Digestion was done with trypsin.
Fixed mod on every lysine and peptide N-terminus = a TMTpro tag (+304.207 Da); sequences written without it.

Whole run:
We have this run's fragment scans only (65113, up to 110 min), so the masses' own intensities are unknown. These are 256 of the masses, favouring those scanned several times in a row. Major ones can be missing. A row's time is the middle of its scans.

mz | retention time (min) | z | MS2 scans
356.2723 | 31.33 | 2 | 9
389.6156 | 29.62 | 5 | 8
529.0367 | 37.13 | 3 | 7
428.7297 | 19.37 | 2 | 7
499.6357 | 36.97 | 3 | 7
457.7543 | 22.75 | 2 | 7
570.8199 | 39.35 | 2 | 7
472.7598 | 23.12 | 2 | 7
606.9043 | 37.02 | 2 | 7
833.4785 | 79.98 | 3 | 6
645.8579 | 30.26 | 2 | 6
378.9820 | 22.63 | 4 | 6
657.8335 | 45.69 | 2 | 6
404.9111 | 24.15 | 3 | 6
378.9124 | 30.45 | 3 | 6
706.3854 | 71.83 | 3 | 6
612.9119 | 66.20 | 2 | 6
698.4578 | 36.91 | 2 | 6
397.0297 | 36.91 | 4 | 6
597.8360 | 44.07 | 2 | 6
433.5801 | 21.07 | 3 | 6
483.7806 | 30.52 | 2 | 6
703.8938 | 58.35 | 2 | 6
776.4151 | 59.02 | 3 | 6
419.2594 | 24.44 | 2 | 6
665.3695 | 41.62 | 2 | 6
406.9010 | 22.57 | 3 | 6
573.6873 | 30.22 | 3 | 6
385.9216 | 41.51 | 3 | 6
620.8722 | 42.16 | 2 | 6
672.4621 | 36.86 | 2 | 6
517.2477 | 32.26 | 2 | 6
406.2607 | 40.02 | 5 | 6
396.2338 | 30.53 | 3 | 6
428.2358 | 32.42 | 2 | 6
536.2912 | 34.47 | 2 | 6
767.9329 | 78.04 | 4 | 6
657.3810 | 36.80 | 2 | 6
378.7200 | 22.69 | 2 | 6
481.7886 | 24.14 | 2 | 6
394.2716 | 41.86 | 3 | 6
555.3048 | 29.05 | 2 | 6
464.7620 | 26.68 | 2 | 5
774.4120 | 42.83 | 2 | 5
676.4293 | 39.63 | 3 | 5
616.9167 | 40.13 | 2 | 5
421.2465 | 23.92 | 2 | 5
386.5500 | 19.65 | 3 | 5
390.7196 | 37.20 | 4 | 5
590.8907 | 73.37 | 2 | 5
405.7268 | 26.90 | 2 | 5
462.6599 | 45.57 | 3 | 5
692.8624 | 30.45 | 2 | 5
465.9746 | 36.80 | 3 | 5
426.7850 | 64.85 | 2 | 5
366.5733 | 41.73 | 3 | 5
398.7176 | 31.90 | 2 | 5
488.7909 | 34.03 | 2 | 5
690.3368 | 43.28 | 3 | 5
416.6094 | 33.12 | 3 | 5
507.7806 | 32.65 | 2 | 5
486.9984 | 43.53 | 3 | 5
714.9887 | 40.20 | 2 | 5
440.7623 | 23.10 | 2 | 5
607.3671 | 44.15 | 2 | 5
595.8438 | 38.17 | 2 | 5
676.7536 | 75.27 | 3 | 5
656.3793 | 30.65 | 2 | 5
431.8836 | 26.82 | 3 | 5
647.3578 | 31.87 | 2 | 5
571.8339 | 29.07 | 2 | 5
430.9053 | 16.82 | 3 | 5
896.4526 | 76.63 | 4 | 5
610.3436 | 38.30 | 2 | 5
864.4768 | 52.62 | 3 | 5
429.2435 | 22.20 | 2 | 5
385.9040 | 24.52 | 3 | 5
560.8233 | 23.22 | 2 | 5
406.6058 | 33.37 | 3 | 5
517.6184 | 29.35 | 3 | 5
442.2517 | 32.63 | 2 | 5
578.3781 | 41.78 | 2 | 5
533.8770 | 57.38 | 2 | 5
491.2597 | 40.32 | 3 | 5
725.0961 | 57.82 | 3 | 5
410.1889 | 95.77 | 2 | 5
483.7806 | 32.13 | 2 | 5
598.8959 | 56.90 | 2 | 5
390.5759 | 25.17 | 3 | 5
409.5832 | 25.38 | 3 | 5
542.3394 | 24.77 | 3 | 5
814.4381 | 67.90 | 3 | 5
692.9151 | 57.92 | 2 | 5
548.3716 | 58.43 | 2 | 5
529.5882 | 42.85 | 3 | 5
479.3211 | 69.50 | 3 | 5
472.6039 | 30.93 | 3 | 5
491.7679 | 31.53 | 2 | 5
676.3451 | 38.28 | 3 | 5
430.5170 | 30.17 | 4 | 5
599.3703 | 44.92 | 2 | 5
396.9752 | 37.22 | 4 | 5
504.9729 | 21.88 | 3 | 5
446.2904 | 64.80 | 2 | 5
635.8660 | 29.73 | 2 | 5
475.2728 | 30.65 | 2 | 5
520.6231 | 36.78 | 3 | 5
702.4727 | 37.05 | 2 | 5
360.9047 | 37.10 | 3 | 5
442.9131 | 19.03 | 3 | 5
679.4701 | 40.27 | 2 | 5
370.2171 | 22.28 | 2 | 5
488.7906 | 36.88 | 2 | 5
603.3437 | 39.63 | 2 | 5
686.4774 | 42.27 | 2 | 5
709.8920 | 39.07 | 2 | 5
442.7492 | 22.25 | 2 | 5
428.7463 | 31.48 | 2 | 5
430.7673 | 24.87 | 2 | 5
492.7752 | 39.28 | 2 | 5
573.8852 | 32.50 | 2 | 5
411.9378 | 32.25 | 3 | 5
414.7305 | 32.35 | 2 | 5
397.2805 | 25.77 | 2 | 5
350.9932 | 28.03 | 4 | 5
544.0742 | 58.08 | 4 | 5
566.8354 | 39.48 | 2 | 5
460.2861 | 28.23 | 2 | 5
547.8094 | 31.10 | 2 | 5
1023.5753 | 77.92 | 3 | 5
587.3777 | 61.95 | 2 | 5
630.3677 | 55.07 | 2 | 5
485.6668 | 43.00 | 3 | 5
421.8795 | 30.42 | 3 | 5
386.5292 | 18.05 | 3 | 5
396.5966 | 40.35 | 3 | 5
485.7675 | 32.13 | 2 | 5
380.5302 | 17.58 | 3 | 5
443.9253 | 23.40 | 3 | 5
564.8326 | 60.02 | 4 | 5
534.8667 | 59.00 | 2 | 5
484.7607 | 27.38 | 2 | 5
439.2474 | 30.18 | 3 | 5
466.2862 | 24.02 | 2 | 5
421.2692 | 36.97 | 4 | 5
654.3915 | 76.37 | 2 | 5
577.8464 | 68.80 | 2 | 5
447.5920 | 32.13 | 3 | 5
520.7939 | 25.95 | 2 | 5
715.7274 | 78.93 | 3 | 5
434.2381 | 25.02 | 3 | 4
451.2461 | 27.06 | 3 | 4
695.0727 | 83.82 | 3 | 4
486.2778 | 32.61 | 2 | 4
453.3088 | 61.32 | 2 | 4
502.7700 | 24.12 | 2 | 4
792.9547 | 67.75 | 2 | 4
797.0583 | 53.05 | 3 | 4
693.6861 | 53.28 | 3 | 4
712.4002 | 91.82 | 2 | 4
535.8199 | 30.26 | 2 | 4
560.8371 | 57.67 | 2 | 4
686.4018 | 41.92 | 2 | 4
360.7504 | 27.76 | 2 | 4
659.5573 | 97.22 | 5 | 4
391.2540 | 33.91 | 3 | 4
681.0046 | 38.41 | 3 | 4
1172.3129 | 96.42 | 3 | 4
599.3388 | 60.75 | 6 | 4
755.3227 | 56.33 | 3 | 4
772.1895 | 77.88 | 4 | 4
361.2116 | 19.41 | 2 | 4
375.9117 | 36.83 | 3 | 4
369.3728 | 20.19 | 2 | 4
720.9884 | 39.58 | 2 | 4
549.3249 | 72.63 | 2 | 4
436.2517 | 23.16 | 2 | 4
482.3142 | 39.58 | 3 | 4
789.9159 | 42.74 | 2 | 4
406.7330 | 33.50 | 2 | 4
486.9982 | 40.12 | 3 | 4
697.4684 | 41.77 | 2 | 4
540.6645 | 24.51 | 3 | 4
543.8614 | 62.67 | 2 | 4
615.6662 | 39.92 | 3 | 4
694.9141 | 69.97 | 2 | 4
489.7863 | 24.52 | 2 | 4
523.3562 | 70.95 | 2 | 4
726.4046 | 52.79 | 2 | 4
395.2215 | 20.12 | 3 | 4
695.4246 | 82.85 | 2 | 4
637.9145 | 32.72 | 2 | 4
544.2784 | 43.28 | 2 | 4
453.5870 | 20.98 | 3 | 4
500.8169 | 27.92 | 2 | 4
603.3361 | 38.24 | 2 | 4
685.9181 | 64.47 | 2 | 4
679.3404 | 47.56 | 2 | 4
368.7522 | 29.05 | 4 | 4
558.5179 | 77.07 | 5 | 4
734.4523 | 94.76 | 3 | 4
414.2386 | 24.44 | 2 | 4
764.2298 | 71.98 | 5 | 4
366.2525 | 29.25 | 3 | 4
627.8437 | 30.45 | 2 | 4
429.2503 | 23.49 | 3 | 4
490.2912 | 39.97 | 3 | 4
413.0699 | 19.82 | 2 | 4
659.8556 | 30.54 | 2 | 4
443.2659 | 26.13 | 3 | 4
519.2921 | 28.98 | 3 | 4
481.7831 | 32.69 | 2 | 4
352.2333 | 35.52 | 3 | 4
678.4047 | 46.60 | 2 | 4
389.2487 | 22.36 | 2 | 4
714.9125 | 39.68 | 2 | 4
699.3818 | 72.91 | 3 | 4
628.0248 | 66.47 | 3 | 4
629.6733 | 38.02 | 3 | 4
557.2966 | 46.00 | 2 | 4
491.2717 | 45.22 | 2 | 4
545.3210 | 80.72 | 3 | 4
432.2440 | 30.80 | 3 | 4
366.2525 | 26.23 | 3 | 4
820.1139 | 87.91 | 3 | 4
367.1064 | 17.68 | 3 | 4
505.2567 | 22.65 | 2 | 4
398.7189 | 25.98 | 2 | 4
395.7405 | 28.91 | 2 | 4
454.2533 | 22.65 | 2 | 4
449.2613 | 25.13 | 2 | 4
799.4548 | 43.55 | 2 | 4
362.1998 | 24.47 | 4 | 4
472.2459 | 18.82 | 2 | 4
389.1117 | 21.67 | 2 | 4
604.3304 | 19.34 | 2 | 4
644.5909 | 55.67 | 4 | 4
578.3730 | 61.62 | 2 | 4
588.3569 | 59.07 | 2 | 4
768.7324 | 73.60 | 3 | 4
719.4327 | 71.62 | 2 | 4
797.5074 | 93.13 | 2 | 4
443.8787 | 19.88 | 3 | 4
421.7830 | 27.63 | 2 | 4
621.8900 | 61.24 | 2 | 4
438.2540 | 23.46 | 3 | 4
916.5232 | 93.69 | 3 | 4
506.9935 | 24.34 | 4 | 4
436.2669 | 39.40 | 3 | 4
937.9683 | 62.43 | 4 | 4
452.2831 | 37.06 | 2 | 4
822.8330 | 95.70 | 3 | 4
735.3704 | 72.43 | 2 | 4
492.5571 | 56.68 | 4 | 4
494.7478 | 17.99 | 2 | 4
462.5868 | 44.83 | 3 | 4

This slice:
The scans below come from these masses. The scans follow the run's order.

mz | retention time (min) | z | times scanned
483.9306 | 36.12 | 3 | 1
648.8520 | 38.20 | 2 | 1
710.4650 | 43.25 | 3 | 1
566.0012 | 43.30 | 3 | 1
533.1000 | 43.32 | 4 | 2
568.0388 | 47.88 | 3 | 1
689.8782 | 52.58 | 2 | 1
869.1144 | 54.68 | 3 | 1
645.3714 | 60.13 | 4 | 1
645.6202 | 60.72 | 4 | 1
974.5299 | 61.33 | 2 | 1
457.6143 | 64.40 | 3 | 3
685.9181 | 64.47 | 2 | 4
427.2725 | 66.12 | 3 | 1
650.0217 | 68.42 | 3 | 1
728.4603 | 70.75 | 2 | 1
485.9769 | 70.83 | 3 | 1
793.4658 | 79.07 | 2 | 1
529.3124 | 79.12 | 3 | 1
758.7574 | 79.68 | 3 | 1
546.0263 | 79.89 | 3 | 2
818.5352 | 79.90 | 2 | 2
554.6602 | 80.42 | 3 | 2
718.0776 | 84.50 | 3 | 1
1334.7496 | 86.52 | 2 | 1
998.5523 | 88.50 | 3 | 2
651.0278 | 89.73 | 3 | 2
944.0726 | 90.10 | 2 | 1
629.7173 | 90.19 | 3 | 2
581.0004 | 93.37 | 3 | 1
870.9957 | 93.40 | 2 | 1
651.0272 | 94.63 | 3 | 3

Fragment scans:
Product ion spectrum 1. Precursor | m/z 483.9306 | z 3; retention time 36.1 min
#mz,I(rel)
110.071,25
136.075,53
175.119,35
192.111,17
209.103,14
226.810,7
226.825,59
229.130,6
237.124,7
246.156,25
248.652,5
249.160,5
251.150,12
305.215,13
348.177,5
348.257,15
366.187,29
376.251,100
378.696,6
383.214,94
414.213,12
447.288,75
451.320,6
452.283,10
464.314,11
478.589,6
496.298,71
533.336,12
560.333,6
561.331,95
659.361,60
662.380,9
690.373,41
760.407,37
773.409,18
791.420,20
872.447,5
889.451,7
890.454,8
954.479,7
Rank 1: AANETYIHAR
Confidence in the match: 0.99
Close rivals: n/a
Peaks accounted for: 175.119 = y1 | 246.156 = y2 | 383.214 = y3 | 192.111 = y3 2+ | 496.298 = y4 | 248.652 = y4 2+ | 659.361 = y5 | 760.407 = y6 | 889.451 = y7 | 376.251 = b1 | 447.288 = b2 | 561.331 = b3 | 690.373 = b4 | 791.420 = b5 | 954.479 = b6 | 229.130 = y2-NH3 | 366.187 = y3-NH3 | 773.409 = b5-H2O | 348.257 = a1 | 533.336 = a3 | 662.380 = a4 | 209.103 = internal HA | 251.150 = internal IH | 414.213 = internal YIH | 110.071 = H immonium | 136.075 = Y immonium | 305.215 = intact tag

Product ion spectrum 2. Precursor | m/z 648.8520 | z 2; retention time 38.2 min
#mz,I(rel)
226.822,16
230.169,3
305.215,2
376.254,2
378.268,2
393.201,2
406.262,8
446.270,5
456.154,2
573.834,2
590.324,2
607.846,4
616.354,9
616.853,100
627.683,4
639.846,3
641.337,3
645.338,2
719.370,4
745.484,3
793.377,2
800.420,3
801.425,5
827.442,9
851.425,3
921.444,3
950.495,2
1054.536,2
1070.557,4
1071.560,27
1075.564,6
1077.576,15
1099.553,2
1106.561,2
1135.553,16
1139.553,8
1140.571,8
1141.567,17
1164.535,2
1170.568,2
Rank 1: AAMESGVATR
Confidence in the match: 0.55
Close rivals: n/a
Peaks accounted for: 446.270 = y4 | 590.324 = y6 | 719.370 = y7 | 921.444 = y9 | 376.254 = b1 | 851.425 = b6 | 950.495 = b7 | 639.846 = p-H2O 2+ | 305.215 = intact tag

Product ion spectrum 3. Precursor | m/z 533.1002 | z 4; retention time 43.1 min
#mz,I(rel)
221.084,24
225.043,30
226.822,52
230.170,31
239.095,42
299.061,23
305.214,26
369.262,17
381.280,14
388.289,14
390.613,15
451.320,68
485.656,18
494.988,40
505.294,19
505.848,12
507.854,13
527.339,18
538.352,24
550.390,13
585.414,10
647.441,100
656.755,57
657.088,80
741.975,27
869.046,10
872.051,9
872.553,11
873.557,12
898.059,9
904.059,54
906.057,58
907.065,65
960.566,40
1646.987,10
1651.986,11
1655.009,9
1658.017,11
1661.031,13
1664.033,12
Rank 1: KKPSEPVK
Confidence in the match: 0.99
Close rivals: n/a
Peaks accounted for: 451.320 = y1 | 550.390 = y2 | 647.441 = y3 | 960.566 = y6 | 369.262 = b1 2+ | 585.414 = b2 2+ | 390.613 = b2 3+ | 741.975 = b5 2+ | 494.988 = b5 3+ | 527.339 = b6 3+ | 305.214 = intact tag

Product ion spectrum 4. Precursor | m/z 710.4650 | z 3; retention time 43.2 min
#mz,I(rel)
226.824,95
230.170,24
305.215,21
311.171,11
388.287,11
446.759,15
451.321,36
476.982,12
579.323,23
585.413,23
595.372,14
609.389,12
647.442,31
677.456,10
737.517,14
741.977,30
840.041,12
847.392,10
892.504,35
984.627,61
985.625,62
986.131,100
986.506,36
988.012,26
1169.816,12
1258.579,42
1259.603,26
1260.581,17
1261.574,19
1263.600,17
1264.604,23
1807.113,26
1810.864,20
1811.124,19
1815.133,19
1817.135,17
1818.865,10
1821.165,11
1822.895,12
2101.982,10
Same neutral mass as scan 3, in a different charge state and at about the same time. The peaks in common include that scan's b2 2+, b5 2+, y1 and y3.
Rank 1: KKPSEPVK
Confidence in the match: 0.98
Close rivals: n/a
Peaks accounted for: 451.321 = y1 | 647.442 = y3 | 737.517 = b1 | 1169.816 = b2 | 585.413 = b2 2+ | 677.456 = b4 2+ | 741.977 = b5 2+ | 840.041 = b7 2+ | 305.215 = intact tag

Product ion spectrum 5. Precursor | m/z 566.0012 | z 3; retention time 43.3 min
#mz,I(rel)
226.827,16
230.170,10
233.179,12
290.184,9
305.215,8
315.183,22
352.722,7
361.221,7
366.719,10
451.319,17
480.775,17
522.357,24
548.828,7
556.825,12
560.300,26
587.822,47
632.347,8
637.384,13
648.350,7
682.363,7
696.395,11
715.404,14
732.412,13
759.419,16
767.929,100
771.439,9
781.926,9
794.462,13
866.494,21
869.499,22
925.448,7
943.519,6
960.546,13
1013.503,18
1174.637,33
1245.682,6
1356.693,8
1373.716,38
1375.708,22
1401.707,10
Rank 1: ARAEVEVDAK
Confidence in the match: 0.99
Close rivals: n/a
Peaks accounted for: 451.319 = y1 | 522.357 = y2 | 637.384 = y3 | 366.719 = b4 2+ | 960.546 = b6 | 480.775 = b6 2+ | 1174.637 = b8 | 587.822 = b8 2+ | 1245.682 = b9 | 715.404 = b4-NH3 | 943.519 = b6-NH3 | 305.215 = intact tag

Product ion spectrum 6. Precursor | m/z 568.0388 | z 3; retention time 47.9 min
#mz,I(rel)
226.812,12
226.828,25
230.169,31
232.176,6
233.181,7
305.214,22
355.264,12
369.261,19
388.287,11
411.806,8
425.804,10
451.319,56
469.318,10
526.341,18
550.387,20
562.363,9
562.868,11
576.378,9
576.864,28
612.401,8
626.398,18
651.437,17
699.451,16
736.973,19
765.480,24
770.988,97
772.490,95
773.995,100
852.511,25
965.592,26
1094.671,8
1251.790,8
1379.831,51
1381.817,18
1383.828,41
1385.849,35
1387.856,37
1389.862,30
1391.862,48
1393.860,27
Rank 1: KLSNTVK
Confidence in the match: 0.99
Close rivals: n/a
Peaks accounted for: 451.319 = y1 | 550.387 = y2 | 651.437 = y3 | 765.480 = y4 | 852.511 = y5 | 965.592 = y6 | 369.261 = b1 2+ | 425.804 = b2 2+ | 469.318 = b3 2+ | 526.341 = b4 2+ | 576.864 = b5 2+ | 1251.790 = b6 | 626.398 = b6 2+ | 562.363 = p-NH3 3+ | 305.214 = intact tag

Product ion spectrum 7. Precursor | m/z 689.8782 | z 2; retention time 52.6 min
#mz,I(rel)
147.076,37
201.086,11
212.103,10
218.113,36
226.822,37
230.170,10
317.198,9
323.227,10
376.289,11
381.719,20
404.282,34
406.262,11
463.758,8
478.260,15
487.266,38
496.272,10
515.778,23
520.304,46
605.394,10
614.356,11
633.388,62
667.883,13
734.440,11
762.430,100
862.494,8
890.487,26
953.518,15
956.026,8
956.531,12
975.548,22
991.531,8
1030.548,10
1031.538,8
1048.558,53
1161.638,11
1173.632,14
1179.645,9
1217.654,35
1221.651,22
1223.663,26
Rank 1: TNLEQTGLAQ
Confidence in the match: 0.99
Close rivals: n/a
Peaks accounted for: 147.076 = y1 | 218.113 = y2 | 406.262 = b1 | 520.304 = b2 | 633.388 = b3 | 762.430 = b4 | 890.487 = b5 | 991.531 = b6 | 1048.558 = b7 | 1161.638 = b8 | 201.086 = y2-NH3 | 1030.548 = b7-H2O | 1031.538 = b7-NH3 | 605.394 = a3 | 734.440 = a4 | 862.494 = a5

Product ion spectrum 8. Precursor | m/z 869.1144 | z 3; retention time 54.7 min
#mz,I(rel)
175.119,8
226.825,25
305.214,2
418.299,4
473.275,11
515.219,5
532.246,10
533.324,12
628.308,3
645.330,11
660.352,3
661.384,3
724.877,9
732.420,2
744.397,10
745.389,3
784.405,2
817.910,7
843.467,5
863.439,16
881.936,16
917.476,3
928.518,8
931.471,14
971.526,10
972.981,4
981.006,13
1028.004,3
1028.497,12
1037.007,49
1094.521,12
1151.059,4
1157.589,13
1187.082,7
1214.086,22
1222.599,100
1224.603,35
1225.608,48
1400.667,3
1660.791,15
Rank 1: LDQAGRPYNEGEQVVIGGNER
Confidence in the match: 0.99
Close rivals: n/a
Peaks accounted for: 175.119 = y1 | 532.246 = y5 | 645.330 = y6 | 744.397 = y7 | 843.467 = y8 | 971.526 = y9 | 1157.589 = y11 | 1400.667 = y13 | 1660.791 = y15 | 972.981 = y18 2+ | 1037.007 = y19 2+ | 1094.521 = y20 2+ | 418.299 = b1 | 533.324 = b2 | 661.384 = b3 | 732.420 = b4 | 473.275 = b6 2+ | 660.352 = b9 2+ | 724.877 = b10 2+ | 817.910 = b12 2+ | 881.936 = b13 2+ | 931.471 = b14 2+ | 981.006 = b15 2+ | 515.219 = y5-NH3 | 628.308 = y6-NH3 | 1028.004 = y19-H2O 2+ | 1028.497 = y19-NH3 2+ | 928.518 = b6-NH3 | 863.439 = p-NH3 3+ | 305.214 = intact tag

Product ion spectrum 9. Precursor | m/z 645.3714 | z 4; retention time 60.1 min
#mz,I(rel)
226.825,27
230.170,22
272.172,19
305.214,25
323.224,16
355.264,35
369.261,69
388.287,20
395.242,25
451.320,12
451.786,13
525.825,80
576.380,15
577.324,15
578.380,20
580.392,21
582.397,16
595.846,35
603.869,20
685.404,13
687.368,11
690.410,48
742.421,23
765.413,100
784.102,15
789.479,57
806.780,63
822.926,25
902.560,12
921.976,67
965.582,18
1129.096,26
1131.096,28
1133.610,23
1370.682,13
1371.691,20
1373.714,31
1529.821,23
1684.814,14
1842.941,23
Rank 1: KPTNGVYNMGFGKPR
Confidence in the match: 0.90
Close rivals: n/a
Peaks accounted for: 272.172 = y2 | 965.582 = y6 | 687.368 = y9 2+ | 1529.821 = y11 | 765.413 = y11 2+ | 369.261 = b1 2+ | 305.214 = intact tag

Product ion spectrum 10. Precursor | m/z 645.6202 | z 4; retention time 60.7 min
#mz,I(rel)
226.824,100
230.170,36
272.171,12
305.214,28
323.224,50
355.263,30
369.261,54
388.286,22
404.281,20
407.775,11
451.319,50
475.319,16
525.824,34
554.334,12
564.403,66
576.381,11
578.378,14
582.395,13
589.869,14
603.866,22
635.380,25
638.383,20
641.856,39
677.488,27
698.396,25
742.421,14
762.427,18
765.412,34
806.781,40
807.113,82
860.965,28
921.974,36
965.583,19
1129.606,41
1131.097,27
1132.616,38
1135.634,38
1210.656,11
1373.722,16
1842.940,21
Relative to scan 9, this peptide measures about 1.00 Da heavier. Recurring here: scan 9's b1 2+, y2, y6 and y11 2+.
Rank 1: KPTN(deam)GVYNMGFGKPR
Confidence in the match: 0.95
Close rivals: n/a
Peaks accounted for: 272.171 = y2 | 965.583 = y6 | 1210.656 = y8 | 1373.722 = y9 | 765.412 = y11 2+ | 1842.940 = y14 | 921.974 = y14 2+ | 369.261 = b1 2+ | 525.824 = b4 2+ | 554.334 = b5 2+ | 603.866 = b6 2+ | 742.421 = b8 2+ | 305.214 = intact tag

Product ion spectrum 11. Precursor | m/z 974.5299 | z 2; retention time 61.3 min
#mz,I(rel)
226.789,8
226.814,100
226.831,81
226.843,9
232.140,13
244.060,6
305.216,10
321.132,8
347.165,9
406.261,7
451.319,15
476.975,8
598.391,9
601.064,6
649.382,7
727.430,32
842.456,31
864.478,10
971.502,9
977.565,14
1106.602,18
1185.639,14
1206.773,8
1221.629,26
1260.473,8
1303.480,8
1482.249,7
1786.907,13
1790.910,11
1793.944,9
Rank 1: TGVSNTLEN(deam)EFK
Confidence in the match: 0.99
Close rivals: n/a
Peaks accounted for: 451.319 = y1 | 598.391 = y2 | 727.430 = y3 | 842.456 = y4 | 971.502 = y5 | 1185.639 = y7 | 406.261 = b1 | 649.382 = b4 | 864.478 = b6 | 977.565 = b7 | 1106.602 = b8 | 1221.629 = b9 | 305.216 = intact tag

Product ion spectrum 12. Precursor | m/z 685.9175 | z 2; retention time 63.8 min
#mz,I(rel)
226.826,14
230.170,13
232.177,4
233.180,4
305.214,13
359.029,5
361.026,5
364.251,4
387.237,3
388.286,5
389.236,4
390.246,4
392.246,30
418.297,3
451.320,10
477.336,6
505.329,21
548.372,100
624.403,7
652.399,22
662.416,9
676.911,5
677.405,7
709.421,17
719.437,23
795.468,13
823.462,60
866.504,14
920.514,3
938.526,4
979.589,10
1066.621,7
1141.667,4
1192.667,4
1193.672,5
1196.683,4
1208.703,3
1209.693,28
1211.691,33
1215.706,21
Rank 1: SLFGNPK
Confidence in the match: 0.99
Close rivals: n/a
Peaks accounted for: 451.320 = y1 | 548.372 = y2 | 662.416 = y3 | 719.437 = y4 | 866.504 = y5 | 979.589 = y6 | 392.246 = b1 | 505.329 = b2 | 652.399 = b3 | 709.421 = b4 | 823.462 = b5 | 920.514 = b6 | 364.251 = a1 | 477.336 = a2 | 624.403 = a3 | 795.468 = a5 | 676.911 = p-H2O 2+ | 677.405 = p-NH3 2+ | 305.214 = intact tag

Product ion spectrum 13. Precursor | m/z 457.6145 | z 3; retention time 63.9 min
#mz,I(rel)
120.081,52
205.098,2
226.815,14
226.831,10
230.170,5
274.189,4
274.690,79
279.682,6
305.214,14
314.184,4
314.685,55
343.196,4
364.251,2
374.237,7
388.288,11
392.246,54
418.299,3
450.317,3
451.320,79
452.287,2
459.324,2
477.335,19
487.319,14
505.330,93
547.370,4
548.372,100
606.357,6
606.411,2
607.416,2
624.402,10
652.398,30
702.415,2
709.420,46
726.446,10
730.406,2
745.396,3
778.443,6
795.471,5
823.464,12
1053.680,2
Same neutral mass as scan 12, in a different charge state and at about the same time. Recurring here: scan 12's b1, b2, b3, b4, b5, y1 and y2.
Rank 1: SLFGNPK
Confidence in the match: 0.98
Close rivals: n/a
Peaks accounted for: 451.320 = y1 | 548.372 = y2 | 274.690 = y2 2+ | 392.246 = b1 | 505.330 = b2 | 652.398 = b3 | 709.420 = b4 | 823.464 = b5 | 702.415 = y4-NH3 | 487.319 = b2-H2O | 364.251 = a1 | 477.335 = a2 | 624.402 = a3 | 795.471 = a5 | 205.098 = internal FG | 120.081 = F immonium | 305.214 = intact tag

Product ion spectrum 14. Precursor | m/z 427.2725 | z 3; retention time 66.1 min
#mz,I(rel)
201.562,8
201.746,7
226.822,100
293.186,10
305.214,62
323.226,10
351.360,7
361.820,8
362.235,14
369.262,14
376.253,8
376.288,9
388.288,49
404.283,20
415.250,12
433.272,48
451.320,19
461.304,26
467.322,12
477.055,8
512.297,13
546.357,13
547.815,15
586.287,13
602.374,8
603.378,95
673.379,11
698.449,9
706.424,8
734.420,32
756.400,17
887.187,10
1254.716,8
Rank 1: none found

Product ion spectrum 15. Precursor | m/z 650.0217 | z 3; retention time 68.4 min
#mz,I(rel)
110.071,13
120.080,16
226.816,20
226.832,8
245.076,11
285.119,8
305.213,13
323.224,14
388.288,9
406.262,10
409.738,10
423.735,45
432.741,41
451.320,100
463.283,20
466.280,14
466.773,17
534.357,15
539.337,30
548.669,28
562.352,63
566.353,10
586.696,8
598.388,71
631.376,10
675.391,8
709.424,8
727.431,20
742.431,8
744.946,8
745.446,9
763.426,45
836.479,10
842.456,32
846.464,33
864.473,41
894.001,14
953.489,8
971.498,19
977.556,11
The same neutral mass as scan 11, in a different charge state, but 7 min later. Shared peaks include scan 11's b1, b6, b7, y1, y2, y3, y4 and y5.
Rank 1: TGVSNTLEN(deam)EFK
Confidence in the match: 0.99
Close rivals: n/a
Peaks accounted for: 451.320 = y1 | 598.388 = y2 | 727.431 = y3 | 842.456 = y4 | 971.498 = y5 | 406.262 = b1 | 463.283 = b2 | 562.352 = b3 | 763.426 = b5 | 864.473 = b6 | 977.556 = b7 | 709.424 = y3-H2O | 953.489 = y5-H2O | 631.376 = b4-H2O | 846.464 = b6-H2O | 534.357 = a3 | 836.479 = a6 | 245.076 = internal EN(deam) | 120.080 = F immonium | 305.213 = intact tag

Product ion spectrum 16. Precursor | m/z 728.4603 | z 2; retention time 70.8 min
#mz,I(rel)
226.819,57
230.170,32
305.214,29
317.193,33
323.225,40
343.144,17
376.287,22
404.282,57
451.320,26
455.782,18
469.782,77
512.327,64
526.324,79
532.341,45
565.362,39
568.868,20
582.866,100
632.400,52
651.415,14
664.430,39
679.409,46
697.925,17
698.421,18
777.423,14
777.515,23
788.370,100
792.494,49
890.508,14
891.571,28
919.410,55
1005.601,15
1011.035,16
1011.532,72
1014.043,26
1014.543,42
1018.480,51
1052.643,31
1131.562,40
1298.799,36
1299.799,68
Rank 1: VQFIVNK
Confidence in the match: 0.99
Close rivals: n/a
Peaks accounted for: 451.320 = y1 | 565.362 = y2 | 664.430 = y3 | 777.515 = y4 | 1052.643 = y6 | 404.282 = b1 | 532.341 = b2 | 679.409 = b3 | 792.494 = b4 | 1005.601 = b6 | 376.287 = a1 | 651.415 = a3 | 305.214 = intact tag

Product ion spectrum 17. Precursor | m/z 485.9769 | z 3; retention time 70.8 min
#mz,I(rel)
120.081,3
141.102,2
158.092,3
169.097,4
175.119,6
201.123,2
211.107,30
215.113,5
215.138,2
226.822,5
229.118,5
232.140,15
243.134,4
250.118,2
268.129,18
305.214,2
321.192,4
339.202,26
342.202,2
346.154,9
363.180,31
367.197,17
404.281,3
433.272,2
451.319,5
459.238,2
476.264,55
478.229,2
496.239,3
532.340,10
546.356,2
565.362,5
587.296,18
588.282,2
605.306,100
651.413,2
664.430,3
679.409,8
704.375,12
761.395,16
Same neutral mass as scan 16, in a different charge state and at about the same time. Shared peaks include that scan's b1, b2, b3, y1, y2 and y3.
Rank 1: VQFIVNK
Confidence in the match: 0.90
Close rivals: n/a
Peaks accounted for: 451.319 = y1 | 565.362 = y2 | 664.430 = y3 | 404.281 = b1 | 532.340 = b2 | 679.409 = b3 | 651.413 = a3 | 120.081 = F immonium | 305.214 = intact tag

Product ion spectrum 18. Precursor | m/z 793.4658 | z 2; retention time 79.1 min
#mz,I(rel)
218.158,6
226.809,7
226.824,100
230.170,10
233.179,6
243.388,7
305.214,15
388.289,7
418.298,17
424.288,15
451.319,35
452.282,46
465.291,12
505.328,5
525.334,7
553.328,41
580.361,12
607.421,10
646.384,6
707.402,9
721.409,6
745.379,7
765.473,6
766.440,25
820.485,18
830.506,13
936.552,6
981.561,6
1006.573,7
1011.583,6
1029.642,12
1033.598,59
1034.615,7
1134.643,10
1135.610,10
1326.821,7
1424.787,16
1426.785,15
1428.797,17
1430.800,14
Rank 1: FTPGLWEK
Confidence in the match: 0.99
Close rivals: n/a
Peaks accounted for: 451.319 = y1 | 580.361 = y2 | 766.440 = y3 | 936.552 = y5 | 1033.598 = y6 | 1134.643 = y7 | 452.282 = b1 | 553.328 = b2 | 707.402 = b4 | 820.485 = b5 | 1006.573 = b6 | 1135.610 = b7 | 424.288 = a1 | 525.334 = a2 | 305.214 = intact tag

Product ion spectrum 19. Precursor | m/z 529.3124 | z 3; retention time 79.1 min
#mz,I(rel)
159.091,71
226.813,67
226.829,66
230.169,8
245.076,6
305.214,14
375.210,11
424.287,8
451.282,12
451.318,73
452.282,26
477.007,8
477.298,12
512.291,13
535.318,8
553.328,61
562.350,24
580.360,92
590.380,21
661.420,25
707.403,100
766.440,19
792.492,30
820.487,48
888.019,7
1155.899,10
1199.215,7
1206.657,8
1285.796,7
The same neutral mass as scan 18, at another charge and at about the same time. Recurring here: that scan's b1, b2, b4, b5, y1, y2 and y3.
Rank 1: FTPGLWEK
Confidence in the match: 0.99
Close rivals: n/a
Peaks accounted for: 451.318 = y1 | 580.360 = y2 | 766.440 = y3 | 452.282 = b1 | 553.328 = b2 | 707.403 = b4 | 820.487 = b5 | 562.350 = y2-H2O | 375.210 = y3-NH3 2+ | 535.318 = b2-H2O | 424.287 = a1 | 792.492 = a5 | 159.091 = W immonium | 305.214 = intact tag

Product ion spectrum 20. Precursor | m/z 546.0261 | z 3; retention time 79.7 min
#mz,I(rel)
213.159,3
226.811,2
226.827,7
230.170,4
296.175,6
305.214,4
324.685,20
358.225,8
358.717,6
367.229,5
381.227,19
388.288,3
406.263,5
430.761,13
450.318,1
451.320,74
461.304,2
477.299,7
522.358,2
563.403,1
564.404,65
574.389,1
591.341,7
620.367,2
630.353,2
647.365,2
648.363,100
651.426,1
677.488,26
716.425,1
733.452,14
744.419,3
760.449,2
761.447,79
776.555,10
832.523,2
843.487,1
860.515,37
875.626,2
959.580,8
Rank 1: TANGIVVLIK
Confidence in the match: 0.99
Close rivals: n/a
Peaks accounted for: 451.320 = y1 | 564.404 = y2 | 677.488 = y3 | 776.555 = y4 | 875.626 = y5 | 406.263 = b1 | 477.299 = b2 | 591.341 = b3 | 648.363 = b4 | 761.447 = b5 | 860.515 = b6 | 959.580 = b7 | 630.353 = b4-H2O | 744.419 = b5-NH3 | 843.487 = b6-NH3 | 620.367 = a4 | 733.452 = a5 | 832.523 = a6 | 213.159 = internal IV | 305.214 = intact tag

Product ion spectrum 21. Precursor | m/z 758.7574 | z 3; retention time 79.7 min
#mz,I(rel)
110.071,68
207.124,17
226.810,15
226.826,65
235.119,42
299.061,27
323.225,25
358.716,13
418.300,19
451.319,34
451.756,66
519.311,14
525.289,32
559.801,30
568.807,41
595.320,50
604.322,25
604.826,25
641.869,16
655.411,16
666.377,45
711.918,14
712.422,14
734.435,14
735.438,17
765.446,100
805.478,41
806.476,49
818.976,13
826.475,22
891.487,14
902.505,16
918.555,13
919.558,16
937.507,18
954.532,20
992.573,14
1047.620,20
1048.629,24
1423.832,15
Rank 1: DVFVHFSAIQGNGFK
Confidence in the match: 0.99
Close rivals: n/a
Peaks accounted for: 451.319 = y1 | 655.411 = y3 | 826.475 = y5 | 954.532 = y6 | 519.311 = b2 | 666.377 = b3 | 765.446 = b4 | 902.505 = b5 | 451.756 = b5 2+ | 525.289 = b6 2+ | 568.807 = b7 2+ | 604.322 = b8 2+ | 937.507 = y6-NH3 | 559.801 = b7-H2O 2+ | 595.320 = b8-H2O 2+ | 110.071 = H immonium | 604.826 = b8 2+ 13C

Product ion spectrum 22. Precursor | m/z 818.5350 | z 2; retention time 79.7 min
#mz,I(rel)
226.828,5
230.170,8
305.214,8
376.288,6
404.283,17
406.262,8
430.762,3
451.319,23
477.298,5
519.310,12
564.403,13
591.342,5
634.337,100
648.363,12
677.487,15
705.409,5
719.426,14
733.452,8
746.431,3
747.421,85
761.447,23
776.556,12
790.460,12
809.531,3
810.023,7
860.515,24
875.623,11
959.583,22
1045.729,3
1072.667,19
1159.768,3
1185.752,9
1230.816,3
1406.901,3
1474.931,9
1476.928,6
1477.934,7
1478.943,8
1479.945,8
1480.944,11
Same neutral mass as scan 20, at another charge and at about the same time. Recurring here: scan 20's b5, b6, b7, y1, y2, y3, y4 and y5.
Rank 1: TANGIVVLIK
Confidence in the match: 0.99
Close rivals: n/a
Peaks accounted for: 451.319 = y1 | 564.403 = y2 | 677.487 = y3 | 776.556 = y4 | 875.623 = y5 | 1045.729 = y7 | 1159.768 = y8 | 1230.816 = y9 | 406.262 = b1 | 477.298 = b2 | 591.342 = b3 | 648.363 = b4 | 761.447 = b5 | 860.515 = b6 | 959.583 = b7 | 1072.667 = b8 | 1185.752 = b9 | 733.452 = a5 | 809.531 = p-H2O 2+ | 810.023 = p-NH3 2+ | 305.214 = intact tag

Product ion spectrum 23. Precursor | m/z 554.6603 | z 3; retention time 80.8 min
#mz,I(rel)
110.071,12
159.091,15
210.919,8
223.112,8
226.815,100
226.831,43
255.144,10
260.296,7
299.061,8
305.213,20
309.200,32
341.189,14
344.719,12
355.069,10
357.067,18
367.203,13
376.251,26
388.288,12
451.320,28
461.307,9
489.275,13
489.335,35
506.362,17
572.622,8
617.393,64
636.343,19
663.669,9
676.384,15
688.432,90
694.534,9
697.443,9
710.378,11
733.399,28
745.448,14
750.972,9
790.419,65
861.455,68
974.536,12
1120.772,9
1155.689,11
Rank 1: ALQAIAGPFSQVR
Confidence in the match: 0.99
Close rivals: n/a
Peaks accounted for: 489.275 = y4 | 636.343 = y5 | 733.399 = y6 | 367.203 = y6 2+ | 790.419 = y7 | 861.455 = y8 | 974.536 = y9 | 376.251 = b1 | 489.335 = b2 | 617.393 = b3 | 688.432 = b4 | 1155.689 = b9-H2O | 305.213 = intact tag

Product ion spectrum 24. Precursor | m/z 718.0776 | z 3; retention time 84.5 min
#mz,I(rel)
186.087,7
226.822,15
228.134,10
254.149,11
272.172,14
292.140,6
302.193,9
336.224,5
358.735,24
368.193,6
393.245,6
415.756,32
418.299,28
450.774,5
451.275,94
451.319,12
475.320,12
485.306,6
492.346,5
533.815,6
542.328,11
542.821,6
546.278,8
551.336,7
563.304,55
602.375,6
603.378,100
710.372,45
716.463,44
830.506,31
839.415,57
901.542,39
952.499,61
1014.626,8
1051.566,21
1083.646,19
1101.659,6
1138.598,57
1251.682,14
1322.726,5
Rank 1: IGQINALSVIEFPGHPR
Confidence in the match: 0.99
Close rivals: n/a
Peaks accounted for: 272.172 = y2 | 563.304 = y5 | 710.372 = y6 | 839.415 = y7 | 952.499 = y8 | 1051.566 = y9 | 1138.598 = y10 | 1251.682 = y11 | 1322.726 = y12 | 418.299 = b1 | 475.320 = b2 | 603.378 = b3 | 716.463 = b4 | 830.506 = b5 | 901.542 = b6 | 1014.626 = b7 | 1101.659 = b8 | 546.278 = y5-NH3 | 1083.646 = b8-H2O | 186.087 = internal GQ | 228.134 = internal IN | 292.140 = internal PGH

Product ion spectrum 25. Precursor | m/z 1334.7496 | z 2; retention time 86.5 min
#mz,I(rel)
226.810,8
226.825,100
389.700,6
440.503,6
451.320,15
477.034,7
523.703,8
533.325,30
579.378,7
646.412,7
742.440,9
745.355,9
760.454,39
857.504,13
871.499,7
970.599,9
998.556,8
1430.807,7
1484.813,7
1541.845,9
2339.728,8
Rank 1: LDLNPIGTGPFQLQQYQK
Confidence in the match: 0.99
Close rivals: n/a
Peaks accounted for: 451.320 = y1 | 579.378 = y2 | 742.440 = y3 | 998.556 = y5 | 533.325 = b2 | 646.412 = b3 | 760.454 = b4 | 857.504 = b5 | 970.599 = b6

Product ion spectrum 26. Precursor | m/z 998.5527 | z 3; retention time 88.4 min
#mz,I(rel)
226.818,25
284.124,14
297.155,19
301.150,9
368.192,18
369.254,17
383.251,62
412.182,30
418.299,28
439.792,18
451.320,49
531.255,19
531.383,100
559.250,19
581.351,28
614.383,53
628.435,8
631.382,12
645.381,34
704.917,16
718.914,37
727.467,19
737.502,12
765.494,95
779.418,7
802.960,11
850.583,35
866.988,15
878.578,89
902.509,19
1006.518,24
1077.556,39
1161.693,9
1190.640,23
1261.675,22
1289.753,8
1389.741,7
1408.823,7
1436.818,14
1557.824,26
Rank 1: no peptide assigned

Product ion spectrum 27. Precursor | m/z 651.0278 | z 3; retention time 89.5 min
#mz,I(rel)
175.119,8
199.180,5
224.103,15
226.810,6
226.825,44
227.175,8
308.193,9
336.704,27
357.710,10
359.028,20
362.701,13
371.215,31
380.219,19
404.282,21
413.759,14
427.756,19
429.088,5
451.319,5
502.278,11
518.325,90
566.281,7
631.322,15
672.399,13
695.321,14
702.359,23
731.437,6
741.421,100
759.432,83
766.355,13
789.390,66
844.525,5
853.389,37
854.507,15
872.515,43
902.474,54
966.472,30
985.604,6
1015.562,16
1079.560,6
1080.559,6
Rank 1: VNPGSIILSAEMM(ox)LR
Confidence in the match: 0.65
Close rivals: VNPGSIILSAEM(ox)MLR, 0.30
These differ only in where the modification sits.
Peaks accounted for (first sequence): 175.119 = y1 | 566.281 = y4 | 695.321 = y5 | 766.355 = y6 | 853.389 = y7 | 966.472 = y8 | 1079.560 = y9 | 404.282 = b1 | 518.325 = b2 | 672.399 = b4 | 759.432 = b5 | 872.515 = b6 | 985.604 = b7 | 502.278 = y4-CH4SO | 631.322 = y5-CH4SO | 702.359 = y6-CH4SO | 789.390 = y7-CH4SO | 902.474 = y8-CH4SO | 1015.562 = y9-CH4SO | 741.421 = b5-H2O | 854.507 = b6-H2O | 731.437 = a5 | 844.525 = a6 | 199.180 = internal II-CO | 227.175 = internal II | 1080.559 = y9 13C

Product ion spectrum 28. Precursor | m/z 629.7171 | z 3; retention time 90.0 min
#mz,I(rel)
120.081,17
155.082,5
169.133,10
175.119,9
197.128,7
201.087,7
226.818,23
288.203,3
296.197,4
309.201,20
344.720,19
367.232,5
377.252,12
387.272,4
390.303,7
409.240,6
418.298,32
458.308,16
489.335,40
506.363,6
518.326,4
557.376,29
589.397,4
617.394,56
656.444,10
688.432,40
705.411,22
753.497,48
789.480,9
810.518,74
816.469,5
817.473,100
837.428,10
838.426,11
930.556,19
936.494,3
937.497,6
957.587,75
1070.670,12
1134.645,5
Rank 1: LAQAEIFGPVVAVIR
Confidence in the match: 0.99
Close rivals: n/a
Peaks accounted for: 175.119 = y1 | 288.203 = y2 | 387.272 = y3 | 458.308 = y4 | 557.376 = y5 | 656.444 = y6 | 753.497 = y7 | 377.252 = y7 2+ | 810.518 = y8 | 957.587 = y9 | 1070.670 = y10 | 418.298 = b1 | 489.335 = b2 | 617.394 = b3 | 688.432 = b4 | 817.473 = b5 | 930.556 = b6 | 1134.645 = b8 | 390.303 = a1 | 589.397 = a3 | 789.480 = a5 | 155.082 = internal GP | 169.133 = internal PV-CO | 197.128 = internal PV | 201.087 = internal AE | 296.197 = internal PVV | 367.232 = internal PVVA | 120.081 = F immonium

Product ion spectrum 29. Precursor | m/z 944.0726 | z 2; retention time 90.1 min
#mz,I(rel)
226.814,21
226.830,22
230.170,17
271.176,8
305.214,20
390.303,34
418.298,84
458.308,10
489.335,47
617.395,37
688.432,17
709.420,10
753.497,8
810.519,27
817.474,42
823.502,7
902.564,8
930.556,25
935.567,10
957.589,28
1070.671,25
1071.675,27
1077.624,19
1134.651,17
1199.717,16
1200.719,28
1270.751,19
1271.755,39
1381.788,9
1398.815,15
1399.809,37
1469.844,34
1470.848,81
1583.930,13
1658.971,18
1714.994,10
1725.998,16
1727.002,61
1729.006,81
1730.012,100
The same neutral mass as scan 28, at another charge and at about the same time. The peaks in common include scan 28's b5, b6, b8, y4, y7, y8, y9 and y10.
Rank 1: LAQAEIFGPVVAVIR
Confidence in the match: 0.99
Close rivals: n/a
Peaks accounted for: 458.308 = y4 | 753.497 = y7 | 810.519 = y8 | 957.589 = y9 | 1070.671 = y10 | 1199.717 = y11 | 1270.751 = y12 | 1398.815 = y13 | 1469.844 = y14 | 418.298 = b1 | 489.335 = b2 | 617.395 = b3 | 688.432 = b4 | 817.474 = b5 | 930.556 = b6 | 1077.624 = b7 | 1134.651 = b8 | 271.176 = y2-NH3 | 1381.788 = y13-NH3 | 390.303 = a1 | 902.564 = a6 | 935.567 = p-NH3 2+ | 305.214 = intact tag | 1071.675 = y10 13C

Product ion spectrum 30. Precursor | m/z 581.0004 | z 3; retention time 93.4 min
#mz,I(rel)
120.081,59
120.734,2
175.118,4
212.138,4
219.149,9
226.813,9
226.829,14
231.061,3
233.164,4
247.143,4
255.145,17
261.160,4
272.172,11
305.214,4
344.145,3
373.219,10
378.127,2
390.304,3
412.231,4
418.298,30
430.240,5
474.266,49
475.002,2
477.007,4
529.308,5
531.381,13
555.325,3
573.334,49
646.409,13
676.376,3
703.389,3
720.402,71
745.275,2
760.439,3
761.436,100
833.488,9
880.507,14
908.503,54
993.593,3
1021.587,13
Rank 1: LIDDFLFVTTPR
Confidence in the match: 0.99
Close rivals: n/a
Peaks accounted for: 175.118 = y1 | 272.172 = y2 | 373.219 = y3 | 474.266 = y4 | 573.334 = y5 | 720.402 = y6 | 833.488 = y7 | 418.298 = b1 | 531.381 = b2 | 646.409 = b3 | 761.436 = b4 | 908.503 = b5 | 1021.587 = b6 | 255.145 = y2-NH3 | 555.325 = y5-H2O | 390.304 = a1 | 880.507 = a5 | 993.593 = a6 | 219.149 = internal FV-CO | 231.061 = internal DD | 233.164 = internal FL-CO | 247.143 = internal FV | 261.160 = internal FL | 344.145 = internal IDD | 378.127 = internal DDF | 120.081 = F immonium | 305.214 = intact tag

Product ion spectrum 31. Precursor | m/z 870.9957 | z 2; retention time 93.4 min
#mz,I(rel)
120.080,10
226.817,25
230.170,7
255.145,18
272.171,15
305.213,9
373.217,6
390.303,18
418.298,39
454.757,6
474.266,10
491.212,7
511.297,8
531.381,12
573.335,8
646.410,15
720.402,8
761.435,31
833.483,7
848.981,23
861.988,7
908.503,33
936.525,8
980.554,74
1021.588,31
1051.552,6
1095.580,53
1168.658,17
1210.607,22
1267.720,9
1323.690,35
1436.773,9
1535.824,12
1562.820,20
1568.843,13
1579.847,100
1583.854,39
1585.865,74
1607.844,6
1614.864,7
Same neutral mass as scan 30, in a different charge state and at about the same time. The peaks in common include scan 30's b5, b6, y2, y3, y4, y5, y6 and y7.
Rank 1: LIDDFLFVTTPR
Confidence in the match: 0.99
Close rivals: n/a
Peaks accounted for: 272.171 = y2 | 373.217 = y3 | 474.266 = y4 | 573.335 = y5 | 720.402 = y6 | 833.483 = y7 | 980.554 = y8 | 1095.580 = y9 | 1210.607 = y10 | 1323.690 = y11 | 418.298 = b1 | 531.381 = b2 | 646.410 = b3 | 761.435 = b4 | 908.503 = b5 | 1021.588 = b6 | 1168.658 = b7 | 1267.720 = b8 | 255.145 = y2-NH3 | 390.303 = a1 | 861.988 = p-H2O 2+ | 491.212 = internal IDDF | 120.080 = F immonium | 305.213 = intact tag

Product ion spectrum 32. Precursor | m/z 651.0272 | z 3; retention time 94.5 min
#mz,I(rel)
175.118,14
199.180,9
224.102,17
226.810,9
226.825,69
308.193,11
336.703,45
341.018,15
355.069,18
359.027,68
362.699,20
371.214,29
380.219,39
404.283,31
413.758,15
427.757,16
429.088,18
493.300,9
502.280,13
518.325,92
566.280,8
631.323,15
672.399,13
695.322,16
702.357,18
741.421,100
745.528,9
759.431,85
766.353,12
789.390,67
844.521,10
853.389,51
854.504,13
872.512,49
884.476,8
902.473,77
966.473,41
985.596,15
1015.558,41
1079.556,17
Rank 1: VNPGSIILSAEMM(ox)LR
Confidence in the match: 0.65
Close rivals: VNPGSIILSAEM(ox)MLR, 0.35
These differ only in where the modification sits.
Peaks accounted for (first sequence): 175.118 = y1 | 566.280 = y4 | 695.322 = y5 | 766.353 = y6 | 853.389 = y7 | 966.473 = y8 | 1079.556 = y9 | 404.283 = b1 | 518.325 = b2 | 672.399 = b4 | 759.431 = b5 | 872.512 = b6 | 985.596 = b7 | 502.280 = y4-CH4SO | 631.323 = y5-CH4SO | 702.357 = y6-CH4SO | 789.390 = y7-CH4SO | 902.473 = y8-CH4SO | 1015.558 = y9-CH4SO | 741.421 = b5-H2O | 854.504 = b6-H2O | 844.521 = a6

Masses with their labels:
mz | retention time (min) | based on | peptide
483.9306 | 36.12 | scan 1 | AANETYIHAR
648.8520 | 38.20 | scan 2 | AAMESGVATR (uncertain)
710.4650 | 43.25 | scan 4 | KKPSEPVK
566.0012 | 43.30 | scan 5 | ARAEVEVDAK
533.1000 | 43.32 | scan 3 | KKPSEPVK
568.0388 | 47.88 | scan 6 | KLSNTVK
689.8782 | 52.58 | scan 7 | TNLEQTGLAQ
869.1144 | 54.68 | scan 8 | LDQAGRPYNEGEQVVIGGNER
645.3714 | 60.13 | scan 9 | KPTNGVYNMGFGKPR
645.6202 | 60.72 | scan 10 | KPTN(deam)GVYNMGFGKPR
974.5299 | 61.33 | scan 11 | TGVSNTLEN(deam)EFK
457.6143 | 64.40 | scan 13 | SLFGNPK
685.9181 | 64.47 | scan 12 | SLFGNPK
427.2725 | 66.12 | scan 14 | unlabelled
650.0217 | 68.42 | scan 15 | TGVSNTLEN(deam)EFK
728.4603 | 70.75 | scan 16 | VQFIVNK
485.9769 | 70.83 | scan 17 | VQFIVNK
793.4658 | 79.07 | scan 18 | FTPGLWEK
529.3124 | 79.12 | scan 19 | FTPGLWEK
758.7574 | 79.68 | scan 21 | DVFVHFSAIQGNGFK
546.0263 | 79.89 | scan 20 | TANGIVVLIK
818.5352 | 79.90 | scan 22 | TANGIVVLIK
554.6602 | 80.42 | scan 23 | ALQAIAGPFSQVR
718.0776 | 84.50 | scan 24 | IGQINALSVIEFPGHPR
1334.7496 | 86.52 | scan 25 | LDLNPIGTGPFQLQQYQK
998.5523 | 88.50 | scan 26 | unlabelled
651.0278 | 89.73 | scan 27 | VNPGSIILSAEMM(ox)LR (site uncertain)
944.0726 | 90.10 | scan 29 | LAQAEIFGPVVAVIR
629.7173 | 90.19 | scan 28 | LAQAEIFGPVVAVIR
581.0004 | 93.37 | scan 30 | LIDDFLFVTTPR
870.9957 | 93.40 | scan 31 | LIDDFLFVTTPR
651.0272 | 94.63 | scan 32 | VNPGSIILSAEMM(ox)LR (site uncertain)